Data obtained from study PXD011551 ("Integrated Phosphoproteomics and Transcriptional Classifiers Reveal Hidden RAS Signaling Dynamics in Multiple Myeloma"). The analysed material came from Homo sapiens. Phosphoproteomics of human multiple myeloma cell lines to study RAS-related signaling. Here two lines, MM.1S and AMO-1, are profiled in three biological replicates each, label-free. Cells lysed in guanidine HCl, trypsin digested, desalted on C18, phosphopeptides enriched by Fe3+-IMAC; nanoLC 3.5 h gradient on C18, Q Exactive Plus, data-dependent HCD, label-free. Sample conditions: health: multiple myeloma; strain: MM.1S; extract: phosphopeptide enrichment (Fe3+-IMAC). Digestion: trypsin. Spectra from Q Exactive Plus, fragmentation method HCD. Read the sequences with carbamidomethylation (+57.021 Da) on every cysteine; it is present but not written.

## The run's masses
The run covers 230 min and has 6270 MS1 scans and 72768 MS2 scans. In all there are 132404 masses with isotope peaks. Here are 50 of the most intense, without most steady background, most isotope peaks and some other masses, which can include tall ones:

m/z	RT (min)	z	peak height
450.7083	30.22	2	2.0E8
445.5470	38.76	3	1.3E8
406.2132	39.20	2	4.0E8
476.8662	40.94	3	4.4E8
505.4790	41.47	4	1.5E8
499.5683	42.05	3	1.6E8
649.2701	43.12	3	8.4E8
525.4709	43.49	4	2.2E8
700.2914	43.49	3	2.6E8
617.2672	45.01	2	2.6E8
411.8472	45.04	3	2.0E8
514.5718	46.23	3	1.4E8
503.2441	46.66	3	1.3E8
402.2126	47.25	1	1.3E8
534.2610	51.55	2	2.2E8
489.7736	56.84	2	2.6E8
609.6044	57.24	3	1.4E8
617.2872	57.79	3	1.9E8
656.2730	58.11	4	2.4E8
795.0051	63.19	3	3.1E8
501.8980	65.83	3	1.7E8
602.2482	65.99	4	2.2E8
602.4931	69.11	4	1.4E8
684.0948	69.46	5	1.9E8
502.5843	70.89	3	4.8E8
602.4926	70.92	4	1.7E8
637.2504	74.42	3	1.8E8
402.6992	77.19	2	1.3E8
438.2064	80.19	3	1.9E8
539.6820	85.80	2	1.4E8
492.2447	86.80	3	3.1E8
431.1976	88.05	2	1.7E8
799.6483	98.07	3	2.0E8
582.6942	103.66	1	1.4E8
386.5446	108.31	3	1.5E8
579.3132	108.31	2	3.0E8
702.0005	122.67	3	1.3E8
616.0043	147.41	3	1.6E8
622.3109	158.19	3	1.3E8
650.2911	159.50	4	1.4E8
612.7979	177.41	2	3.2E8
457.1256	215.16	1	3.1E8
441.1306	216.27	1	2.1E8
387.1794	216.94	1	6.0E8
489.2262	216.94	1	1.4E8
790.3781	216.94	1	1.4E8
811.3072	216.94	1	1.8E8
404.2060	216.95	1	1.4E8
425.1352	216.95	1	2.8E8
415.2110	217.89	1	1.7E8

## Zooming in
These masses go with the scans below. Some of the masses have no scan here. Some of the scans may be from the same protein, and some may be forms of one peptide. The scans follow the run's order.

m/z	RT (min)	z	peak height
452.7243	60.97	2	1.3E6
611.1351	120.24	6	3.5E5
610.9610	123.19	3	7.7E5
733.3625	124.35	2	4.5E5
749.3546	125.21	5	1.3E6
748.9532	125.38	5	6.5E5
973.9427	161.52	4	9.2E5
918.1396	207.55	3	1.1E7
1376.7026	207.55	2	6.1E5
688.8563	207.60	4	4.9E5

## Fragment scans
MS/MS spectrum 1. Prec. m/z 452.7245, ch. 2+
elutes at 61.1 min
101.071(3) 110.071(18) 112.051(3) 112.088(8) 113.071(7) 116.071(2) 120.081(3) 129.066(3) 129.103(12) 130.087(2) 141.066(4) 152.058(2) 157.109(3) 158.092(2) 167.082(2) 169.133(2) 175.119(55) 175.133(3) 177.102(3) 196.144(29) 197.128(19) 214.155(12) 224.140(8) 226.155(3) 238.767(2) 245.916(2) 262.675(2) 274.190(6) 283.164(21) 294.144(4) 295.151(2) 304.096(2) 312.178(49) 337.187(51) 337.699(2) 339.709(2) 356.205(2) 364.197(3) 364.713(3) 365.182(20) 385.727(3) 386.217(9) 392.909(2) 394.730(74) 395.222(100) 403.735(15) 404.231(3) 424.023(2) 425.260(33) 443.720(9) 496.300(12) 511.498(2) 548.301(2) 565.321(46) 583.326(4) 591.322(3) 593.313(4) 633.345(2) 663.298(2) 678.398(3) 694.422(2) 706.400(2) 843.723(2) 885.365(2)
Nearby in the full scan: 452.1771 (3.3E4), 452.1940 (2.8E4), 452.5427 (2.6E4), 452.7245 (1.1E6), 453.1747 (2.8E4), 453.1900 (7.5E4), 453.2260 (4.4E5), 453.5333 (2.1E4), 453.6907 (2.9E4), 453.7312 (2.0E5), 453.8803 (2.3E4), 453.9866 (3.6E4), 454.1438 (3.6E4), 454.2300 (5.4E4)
Assignments:
175.119 y1
312.178 y2
425.260 y3
496.300 y4
663.298 y5
157.109 y1-H2O
158.092 y1-NH3
295.151 y2-NH3
565.321 y5-H3PO4
283.164 y5-H3PO4²⁺
678.398 y6-H3PO4
339.709 y6-H3PO4²⁺
224.140 b2-H2O
101.071 a1
214.155 a2
403.735 parent-H3PO4²⁺
443.720 parent-H2O²⁺
110.071 Imm-H
112.088 Imm-R-NH3
Likeliest peptide: QLS[+79.9663]ALHR, probability 0.99

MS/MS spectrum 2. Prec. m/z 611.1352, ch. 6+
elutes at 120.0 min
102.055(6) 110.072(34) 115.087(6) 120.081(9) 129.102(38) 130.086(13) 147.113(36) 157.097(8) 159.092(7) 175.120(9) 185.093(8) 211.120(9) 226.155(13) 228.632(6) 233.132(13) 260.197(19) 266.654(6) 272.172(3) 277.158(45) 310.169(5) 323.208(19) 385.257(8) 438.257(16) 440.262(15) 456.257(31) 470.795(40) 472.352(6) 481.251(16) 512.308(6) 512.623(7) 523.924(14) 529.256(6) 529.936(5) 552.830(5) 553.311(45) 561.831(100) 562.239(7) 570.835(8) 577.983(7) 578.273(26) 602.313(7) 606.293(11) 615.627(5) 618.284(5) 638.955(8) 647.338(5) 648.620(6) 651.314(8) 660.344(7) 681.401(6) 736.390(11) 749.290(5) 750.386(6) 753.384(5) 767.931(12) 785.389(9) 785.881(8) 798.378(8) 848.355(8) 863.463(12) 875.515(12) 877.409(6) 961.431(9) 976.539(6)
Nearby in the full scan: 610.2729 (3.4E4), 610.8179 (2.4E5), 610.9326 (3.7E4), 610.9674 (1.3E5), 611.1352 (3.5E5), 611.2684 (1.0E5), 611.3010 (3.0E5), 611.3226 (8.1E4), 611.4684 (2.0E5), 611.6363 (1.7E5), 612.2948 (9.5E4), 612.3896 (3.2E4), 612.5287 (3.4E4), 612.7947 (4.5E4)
Assignments:
175.120 y1
272.172 y2
456.257 y4
228.632 y4²⁺
553.311 y5
277.158 y5²⁺
681.401 y6
875.515 y8
438.257 y8²⁺
767.931 y15²⁺
211.120 b2-NH3
481.251 b5-H3PO4
323.208 int. PPK
110.072 Imm-H
159.092 Imm-W
Likeliest peptide: ARPSS[+79.9663]PSTSWHRPASPCPSPGPGHTLPPKPPSPR via the M+1 peak, probability 0.30 or ARPS[+79.9663]SPSTSWHRPASPCPSPGPGHTLPPKPPSPR via the M+1 peak, probability 0.10 or ARPSSPSTSWHRPAS[+79.9663]PCPSPGPGHTLPPKPPSPR via the M+1 peak, probability 0.05 or another sequence or form, probability 0.55
The peaks do not settle the modification site.

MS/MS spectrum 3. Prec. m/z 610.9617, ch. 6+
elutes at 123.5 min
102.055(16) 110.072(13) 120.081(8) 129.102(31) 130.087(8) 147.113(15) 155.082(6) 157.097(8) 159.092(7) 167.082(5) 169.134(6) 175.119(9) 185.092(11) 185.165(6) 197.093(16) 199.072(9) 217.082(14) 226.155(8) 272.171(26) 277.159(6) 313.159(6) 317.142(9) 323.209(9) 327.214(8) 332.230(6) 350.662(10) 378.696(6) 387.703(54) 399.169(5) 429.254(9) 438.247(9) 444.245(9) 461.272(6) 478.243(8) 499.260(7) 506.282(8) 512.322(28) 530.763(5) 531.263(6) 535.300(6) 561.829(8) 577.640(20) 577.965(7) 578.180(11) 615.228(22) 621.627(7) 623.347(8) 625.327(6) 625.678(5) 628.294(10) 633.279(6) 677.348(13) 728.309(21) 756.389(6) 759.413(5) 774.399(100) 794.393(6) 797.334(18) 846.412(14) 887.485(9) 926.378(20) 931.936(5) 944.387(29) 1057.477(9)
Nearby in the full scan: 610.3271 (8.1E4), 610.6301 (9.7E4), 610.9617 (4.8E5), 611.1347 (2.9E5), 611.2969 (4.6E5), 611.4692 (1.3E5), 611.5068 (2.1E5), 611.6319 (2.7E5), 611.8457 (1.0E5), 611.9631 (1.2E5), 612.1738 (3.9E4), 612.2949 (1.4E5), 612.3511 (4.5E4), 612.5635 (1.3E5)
Assignments: no ion series assigned
Likeliest peptide: no peptide assigned

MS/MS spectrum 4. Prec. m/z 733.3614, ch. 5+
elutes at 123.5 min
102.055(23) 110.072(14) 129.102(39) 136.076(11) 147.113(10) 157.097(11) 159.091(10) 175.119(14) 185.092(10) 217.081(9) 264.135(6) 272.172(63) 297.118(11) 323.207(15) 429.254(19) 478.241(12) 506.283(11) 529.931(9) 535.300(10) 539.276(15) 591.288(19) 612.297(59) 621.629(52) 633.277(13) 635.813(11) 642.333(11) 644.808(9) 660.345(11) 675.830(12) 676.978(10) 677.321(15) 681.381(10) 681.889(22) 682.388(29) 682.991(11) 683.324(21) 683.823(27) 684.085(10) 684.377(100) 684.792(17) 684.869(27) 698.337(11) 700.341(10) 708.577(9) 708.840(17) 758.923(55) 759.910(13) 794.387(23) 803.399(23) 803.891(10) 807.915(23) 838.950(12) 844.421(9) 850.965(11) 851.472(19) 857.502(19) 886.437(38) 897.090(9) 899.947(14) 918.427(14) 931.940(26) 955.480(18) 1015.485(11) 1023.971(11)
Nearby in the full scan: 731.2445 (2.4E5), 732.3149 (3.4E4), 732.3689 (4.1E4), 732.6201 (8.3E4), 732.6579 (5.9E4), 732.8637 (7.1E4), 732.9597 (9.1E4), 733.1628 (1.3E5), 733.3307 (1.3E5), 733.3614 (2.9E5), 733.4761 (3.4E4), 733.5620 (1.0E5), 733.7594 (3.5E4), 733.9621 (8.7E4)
Assignments:
175.119 y1
272.172 y2
633.277 y5
955.480 y8
478.241 y8²⁺
807.915 y15²⁺
899.947 y17²⁺
675.830 b12²⁺
803.399 b15²⁺
931.940 b17²⁺
621.629 b17³⁺
1023.971 b19²⁺
682.991 b19³⁺
535.300 y5-H3PO4
857.502 y8-H3PO4
429.254 y8-H3PO4²⁺
681.889 y13-H3PO4²⁺
758.923 y15-H3PO4²⁺
850.965 y17-H3PO4²⁺
794.387 b15-H2O²⁺
323.207 int. PPK
110.072 Imm-H
159.091 Imm-W
682.388 y13-H3PO4²⁺+i
683.324 b19³⁺+i
851.472 y17-H3PO4²⁺+i
Likeliest peptide: ARPSSPSTSWHRPASPCPSPGPGHTLPPKPPS[+79.9663]PR via the M+2 peak, probability 0.90

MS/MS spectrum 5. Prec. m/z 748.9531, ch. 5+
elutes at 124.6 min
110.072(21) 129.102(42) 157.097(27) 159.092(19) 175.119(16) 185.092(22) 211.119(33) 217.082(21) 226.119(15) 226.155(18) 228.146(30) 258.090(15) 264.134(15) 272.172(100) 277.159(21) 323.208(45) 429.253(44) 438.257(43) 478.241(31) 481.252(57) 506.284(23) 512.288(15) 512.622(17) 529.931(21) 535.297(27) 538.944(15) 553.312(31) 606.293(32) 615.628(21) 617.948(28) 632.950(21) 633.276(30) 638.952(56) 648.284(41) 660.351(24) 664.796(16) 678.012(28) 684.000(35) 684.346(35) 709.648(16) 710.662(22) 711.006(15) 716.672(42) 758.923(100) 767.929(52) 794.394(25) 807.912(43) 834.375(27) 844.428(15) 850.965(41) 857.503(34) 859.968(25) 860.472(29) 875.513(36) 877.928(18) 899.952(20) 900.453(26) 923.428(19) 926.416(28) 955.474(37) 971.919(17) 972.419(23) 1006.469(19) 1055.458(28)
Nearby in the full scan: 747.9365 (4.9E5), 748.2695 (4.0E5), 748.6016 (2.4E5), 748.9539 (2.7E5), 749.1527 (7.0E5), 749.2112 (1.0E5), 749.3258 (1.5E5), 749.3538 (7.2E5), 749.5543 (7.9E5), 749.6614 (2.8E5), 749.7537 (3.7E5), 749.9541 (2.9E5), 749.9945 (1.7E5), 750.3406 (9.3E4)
Assignments:
175.119 y1
272.172 y2
633.276 y5
955.474 y8
478.241 y8²⁺
807.912 y15²⁺
538.944 y15³⁺
899.952 y17²⁺
228.146 b2
971.919 b17²⁺
648.284 b17³⁺
709.648 b19³⁺
535.297 y5-H3PO4
857.503 y8-H3PO4
429.253 y8-H3PO4²⁺
758.923 y15-H3PO4²⁺
850.965 y17-H3PO4²⁺
211.119 b2-NH3
481.252 b5-H3PO4
794.394 b15-H3PO4²⁺
834.375 b15-H2O²⁺
1055.458 b19-NH3²⁺
157.097 int. PS-CO
185.092 int. PS
226.155 int. PK
258.090 int. PC
323.208 int. PPK
110.072 Imm-H
159.092 Imm-W
900.453 y17²⁺+i
972.419 b17²⁺+i
Likeliest peptide: ARPSS[+79.9663]PSTSWHRPASPCPSPGPGHTLPPKPPS[+79.9663]PR, probability 0.60 or ARPS[+79.9663]SPSTSWHRPASPCPSPGPGHTLPPKPPS[+79.9663]PR, probability 0.15 or another sequence or form, probability 0.25
The peaks do not settle the modification site.

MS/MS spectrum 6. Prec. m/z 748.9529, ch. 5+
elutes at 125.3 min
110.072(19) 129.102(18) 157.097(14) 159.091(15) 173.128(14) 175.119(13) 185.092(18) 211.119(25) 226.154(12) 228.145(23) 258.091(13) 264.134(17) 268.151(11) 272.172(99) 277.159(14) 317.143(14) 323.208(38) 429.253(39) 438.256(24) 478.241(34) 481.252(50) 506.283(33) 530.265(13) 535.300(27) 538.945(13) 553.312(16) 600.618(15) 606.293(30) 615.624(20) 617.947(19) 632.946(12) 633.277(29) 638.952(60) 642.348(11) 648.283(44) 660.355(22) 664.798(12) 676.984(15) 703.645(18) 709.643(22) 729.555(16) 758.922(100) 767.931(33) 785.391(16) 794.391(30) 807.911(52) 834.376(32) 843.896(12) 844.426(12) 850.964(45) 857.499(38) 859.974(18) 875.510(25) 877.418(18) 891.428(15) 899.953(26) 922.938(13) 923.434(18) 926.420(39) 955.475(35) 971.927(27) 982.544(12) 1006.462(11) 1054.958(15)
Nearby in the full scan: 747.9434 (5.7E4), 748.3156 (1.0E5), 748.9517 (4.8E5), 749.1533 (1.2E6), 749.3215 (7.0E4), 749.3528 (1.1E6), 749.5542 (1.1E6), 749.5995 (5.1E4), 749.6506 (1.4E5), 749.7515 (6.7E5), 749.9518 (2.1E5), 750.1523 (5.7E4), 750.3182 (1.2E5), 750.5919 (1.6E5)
Assignments:
175.119 y1
272.172 y2
633.277 y5
317.143 y5²⁺
955.475 y8
478.241 y8²⁺
807.911 y15²⁺
538.945 y15³⁺
899.953 y17²⁺
228.145 b2
971.927 b17²⁺
648.283 b17³⁺
709.643 b19³⁺
535.300 y5-H3PO4
268.151 y5-H3PO4²⁺
857.499 y8-H3PO4
429.253 y8-H3PO4²⁺
758.922 y15-H3PO4²⁺
850.964 y17-H3PO4²⁺
211.119 b2-NH3
481.252 b5-H3PO4
794.391 b15-H3PO4²⁺
834.376 b15-H2O²⁺
922.938 b17-H3PO4²⁺
1054.958 b19-H2O²⁺
157.097 int. PS-CO
185.092 int. PS
226.154 int. PK
258.091 int. PC
323.208 int. PPK
110.072 Imm-H
159.091 Imm-W
923.434 b17-H3PO4²⁺+i
Likeliest peptide: ARPSS[+79.9663]PSTSWHRPASPCPSPGPGHTLPPKPPS[+79.9663]PR, probability 0.60 or ARPS[+79.9663]SPSTSWHRPASPCPSPGPGHTLPPKPPS[+79.9663]PR, probability 0.20 or another sequence or form, probability 0.20
The peaks do not settle the modification site.

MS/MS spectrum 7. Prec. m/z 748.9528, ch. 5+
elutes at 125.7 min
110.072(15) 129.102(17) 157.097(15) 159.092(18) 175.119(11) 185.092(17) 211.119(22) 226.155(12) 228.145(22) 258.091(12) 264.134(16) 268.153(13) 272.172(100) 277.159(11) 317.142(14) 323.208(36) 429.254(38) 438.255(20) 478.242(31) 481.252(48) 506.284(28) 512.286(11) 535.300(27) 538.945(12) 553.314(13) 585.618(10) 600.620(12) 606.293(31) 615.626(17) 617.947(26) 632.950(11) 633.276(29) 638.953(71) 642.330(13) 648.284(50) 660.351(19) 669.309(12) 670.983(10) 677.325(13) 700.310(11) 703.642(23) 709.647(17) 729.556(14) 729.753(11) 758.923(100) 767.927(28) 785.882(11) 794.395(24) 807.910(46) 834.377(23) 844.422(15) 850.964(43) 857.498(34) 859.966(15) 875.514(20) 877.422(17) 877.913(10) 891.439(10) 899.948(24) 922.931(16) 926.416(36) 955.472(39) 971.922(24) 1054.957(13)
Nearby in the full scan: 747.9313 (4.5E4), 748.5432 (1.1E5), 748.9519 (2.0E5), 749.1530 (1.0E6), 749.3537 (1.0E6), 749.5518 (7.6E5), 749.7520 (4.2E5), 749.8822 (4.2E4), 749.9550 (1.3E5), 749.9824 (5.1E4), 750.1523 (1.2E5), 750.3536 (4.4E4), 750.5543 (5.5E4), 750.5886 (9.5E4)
Assignments:
175.119 y1
272.172 y2
633.276 y5
317.142 y5²⁺
955.472 y8
478.242 y8²⁺
807.910 y15²⁺
538.945 y15³⁺
899.948 y17²⁺
228.145 b2
971.922 b17²⁺
648.284 b17³⁺
709.647 b19³⁺
535.300 y5-H3PO4
268.153 y5-H3PO4²⁺
857.498 y8-H3PO4
429.254 y8-H3PO4²⁺
758.923 y15-H3PO4²⁺
850.964 y17-H3PO4²⁺
891.439 y17-NH3²⁺
211.119 b2-NH3
481.252 b5-H3PO4
794.395 b15-H3PO4²⁺
834.377 b15-H2O²⁺
922.931 b17-H3PO4²⁺
1054.957 b19-H2O²⁺
157.097 int. PS-CO
185.092 int. PS
226.155 int. PK
258.091 int. PC
323.208 int. PPK
110.072 Imm-H
159.092 Imm-W
Likeliest peptide: ARPSS[+79.9663]PSTSWHRPASPCPSPGPGHTLPPKPPS[+79.9663]PR, probability 0.60 or ARPS[+79.9663]SPSTSWHRPASPCPSPGPGHTLPPKPPS[+79.9663]PR, probability 0.20 or another sequence or form, probability 0.20
The peaks do not settle the modification site.

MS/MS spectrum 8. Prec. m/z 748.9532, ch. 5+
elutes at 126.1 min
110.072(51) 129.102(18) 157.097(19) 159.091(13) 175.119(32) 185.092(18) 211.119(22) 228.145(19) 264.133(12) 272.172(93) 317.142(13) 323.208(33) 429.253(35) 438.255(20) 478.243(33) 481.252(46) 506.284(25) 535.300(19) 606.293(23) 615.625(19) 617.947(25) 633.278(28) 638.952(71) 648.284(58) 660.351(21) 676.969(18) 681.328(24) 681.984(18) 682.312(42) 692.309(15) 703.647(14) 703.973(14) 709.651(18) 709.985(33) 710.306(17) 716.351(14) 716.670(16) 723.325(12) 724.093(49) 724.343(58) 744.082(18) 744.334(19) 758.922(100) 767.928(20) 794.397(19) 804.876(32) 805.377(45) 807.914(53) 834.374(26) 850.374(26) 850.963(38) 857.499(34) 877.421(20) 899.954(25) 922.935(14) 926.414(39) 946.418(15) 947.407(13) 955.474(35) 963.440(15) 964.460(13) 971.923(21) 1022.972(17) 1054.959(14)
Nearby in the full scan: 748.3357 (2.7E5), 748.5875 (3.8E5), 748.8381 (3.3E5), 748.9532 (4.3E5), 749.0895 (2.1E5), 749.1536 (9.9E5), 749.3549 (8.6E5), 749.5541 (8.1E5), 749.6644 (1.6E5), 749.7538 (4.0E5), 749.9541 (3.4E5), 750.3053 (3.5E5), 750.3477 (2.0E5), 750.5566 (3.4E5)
Assignments:
175.119 y1
272.172 y2
633.278 y5
317.142 y5²⁺
955.474 y8
478.243 y8²⁺
807.914 y15²⁺
899.954 y17²⁺
228.145 b2
971.923 b17²⁺
648.284 b17³⁺
709.651 b19³⁺
535.300 y5-H3PO4
857.499 y8-H3PO4
429.253 y8-H3PO4²⁺
758.922 y15-H3PO4²⁺
850.963 y17-H3PO4²⁺
211.119 b2-NH3
481.252 b5-H3PO4
794.397 b15-H3PO4²⁺
834.374 b15-H2O²⁺
922.935 b17-H3PO4²⁺
1054.959 b19-H2O²⁺
157.097 int. PS-CO
185.092 int. PS
323.208 int. PPK
110.072 Imm-H
159.091 Imm-W
709.985 b19³⁺+i
Likeliest peptide: ARPSS[+79.9663]PSTSWHRPASPCPSPGPGHTLPPKPPS[+79.9663]PR, probability 0.60 or ARPS[+79.9663]SPSTSWHRPASPCPSPGPGHTLPPKPPS[+79.9663]PR, probability 0.20 or another sequence or form, probability 0.20
The peaks do not settle the modification site.

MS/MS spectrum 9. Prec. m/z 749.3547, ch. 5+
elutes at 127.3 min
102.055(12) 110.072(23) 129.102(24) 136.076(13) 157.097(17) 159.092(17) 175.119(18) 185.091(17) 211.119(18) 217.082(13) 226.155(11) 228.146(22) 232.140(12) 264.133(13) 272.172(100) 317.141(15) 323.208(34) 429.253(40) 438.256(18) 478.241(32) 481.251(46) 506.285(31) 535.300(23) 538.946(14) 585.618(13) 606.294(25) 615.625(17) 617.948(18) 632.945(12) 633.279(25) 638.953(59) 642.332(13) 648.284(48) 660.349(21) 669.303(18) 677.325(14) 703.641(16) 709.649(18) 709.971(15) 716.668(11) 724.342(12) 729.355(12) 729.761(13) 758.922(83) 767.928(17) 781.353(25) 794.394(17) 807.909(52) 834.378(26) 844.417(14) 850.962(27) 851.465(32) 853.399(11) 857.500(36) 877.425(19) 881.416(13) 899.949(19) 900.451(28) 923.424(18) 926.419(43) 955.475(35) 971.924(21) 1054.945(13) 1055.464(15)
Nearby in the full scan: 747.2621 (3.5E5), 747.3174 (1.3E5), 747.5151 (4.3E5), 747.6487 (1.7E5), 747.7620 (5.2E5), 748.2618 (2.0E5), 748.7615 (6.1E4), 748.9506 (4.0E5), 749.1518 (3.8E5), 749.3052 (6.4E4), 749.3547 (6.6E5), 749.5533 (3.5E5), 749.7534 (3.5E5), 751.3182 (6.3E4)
Assignments:
175.119 y1
272.172 y2
633.279 y5
317.141 y5²⁺
955.475 y8
478.241 y8²⁺
807.909 y15²⁺
538.946 y15³⁺
899.949 y17²⁺
228.146 b2
971.924 b17²⁺
648.284 b17³⁺
709.649 b19³⁺
535.300 y5-H3PO4
857.500 y8-H3PO4
429.253 y8-H3PO4²⁺
758.922 y15-H3PO4²⁺
850.962 y17-H3PO4²⁺
211.119 b2-NH3
481.251 b5-H3PO4
794.394 b15-H3PO4²⁺
834.378 b15-H2O²⁺
729.355 parent-H3PO4⁵⁺
157.097 int. PS-CO
185.091 int. PS
226.155 int. PK
323.208 int. PPK
110.072 Imm-H
159.092 Imm-W
851.465 y17-H3PO4²⁺+i
900.451 y17²⁺+i
Likeliest peptide: ARPSS[+79.9663]PSTSWHRPASPCPSPGPGHTLPPKPPS[+79.9663]PR via the M+2 peak, probability 0.60 or ARPS[+79.9663]SPSTSWHRPASPCPSPGPGHTLPPKPPS[+79.9663]PR via the M+2 peak, probability 0.20 or another sequence or form, probability 0.20
The peaks do not settle the modification site.

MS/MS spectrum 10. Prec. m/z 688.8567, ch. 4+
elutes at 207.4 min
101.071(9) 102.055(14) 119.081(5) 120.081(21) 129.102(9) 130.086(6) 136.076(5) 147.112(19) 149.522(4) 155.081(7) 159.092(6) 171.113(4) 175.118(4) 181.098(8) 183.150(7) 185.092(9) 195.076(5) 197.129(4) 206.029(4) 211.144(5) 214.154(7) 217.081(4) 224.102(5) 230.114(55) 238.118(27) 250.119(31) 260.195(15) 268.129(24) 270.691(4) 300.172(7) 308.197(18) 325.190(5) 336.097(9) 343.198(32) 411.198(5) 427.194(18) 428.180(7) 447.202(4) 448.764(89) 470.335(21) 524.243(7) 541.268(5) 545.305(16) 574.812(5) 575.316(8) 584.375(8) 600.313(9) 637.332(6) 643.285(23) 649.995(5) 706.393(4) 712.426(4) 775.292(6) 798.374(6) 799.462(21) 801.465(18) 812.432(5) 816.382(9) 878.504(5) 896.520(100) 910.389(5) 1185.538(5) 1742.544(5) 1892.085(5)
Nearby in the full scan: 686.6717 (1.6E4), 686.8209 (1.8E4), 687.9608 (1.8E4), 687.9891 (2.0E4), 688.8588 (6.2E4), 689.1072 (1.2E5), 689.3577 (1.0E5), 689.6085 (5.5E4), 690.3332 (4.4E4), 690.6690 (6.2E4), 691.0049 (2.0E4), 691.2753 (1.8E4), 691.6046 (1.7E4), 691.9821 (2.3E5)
Assignments:
147.112 y1
260.195 y2
470.335 y4
584.375 y5
712.426 y6
799.462 y7
896.520 y8
448.764 y8²⁺
801.465 y15²⁺
230.114 b2
343.198 b3
600.313 b5
816.382 b7
129.102 y1-H2O
130.086 y1-NH3
878.504 y8-H2O
325.190 b3-H2O
798.374 b7-H2O
155.081 int. PG
183.150 int. PL-CO
185.092 int. PS
211.144 int. PL
217.081 int. SE
300.172 int. LW
308.197 int. PPL
336.097 int. PGT[+79.9663]
427.194 int. PSQN
524.243 int. PSQNP
637.332 int. PSQNPI
643.285 int. PGT[+79.9663]PPL
101.071 Imm-Q
102.055 Imm-E
159.092 Imm-W
Likeliest peptide: TQLWASEPGT[+79.9663]PPLPTSLPSQNPILK, probability 0.85 or TQLWAS[+79.9663]EPGTPPLPTSLPSQNPILK, probability 0.10
The peaks do not settle the modification site.

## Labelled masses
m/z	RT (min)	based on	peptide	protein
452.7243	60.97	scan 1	QLS[+79.9663]ALHR	RPL15
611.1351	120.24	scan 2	ARPSS[+79.9663]PSTSWHRPASPCPSPGPGHTLPPKPPSPR via the M+1 peak (only a guess)	MAP7D1, if the peptide is right
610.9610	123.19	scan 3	unknown	-
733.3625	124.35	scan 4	ARPSSPSTSWHRPASPCPSPGPGHTLPPKPPS[+79.9663]PR via the M+2 peak	MAP7D1
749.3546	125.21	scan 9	ARPSS[+79.9663]PSTSWHRPASPCPSPGPGHTLPPKPPS[+79.9663]PR via the M+2 peak (uncertain)	MAP7D1, if the peptide is right
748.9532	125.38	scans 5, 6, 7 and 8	ARPSS[+79.9663]PSTSWHRPASPCPSPGPGHTLPPKPPS[+79.9663]PR (uncertain)	MAP7D1, if the peptide is right
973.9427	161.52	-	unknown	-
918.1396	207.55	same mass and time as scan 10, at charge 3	TQLWASEPGT[+79.9663]PPLPTSLPSQNPILK (site uncertain)	SRRT
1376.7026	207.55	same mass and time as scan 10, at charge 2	TQLWASEPGT[+79.9663]PPLPTSLPSQNPILK (site uncertain)	SRRT
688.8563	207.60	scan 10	TQLWASEPGT[+79.9663]PPLPTSLPSQNPILK (site uncertain)	SRRT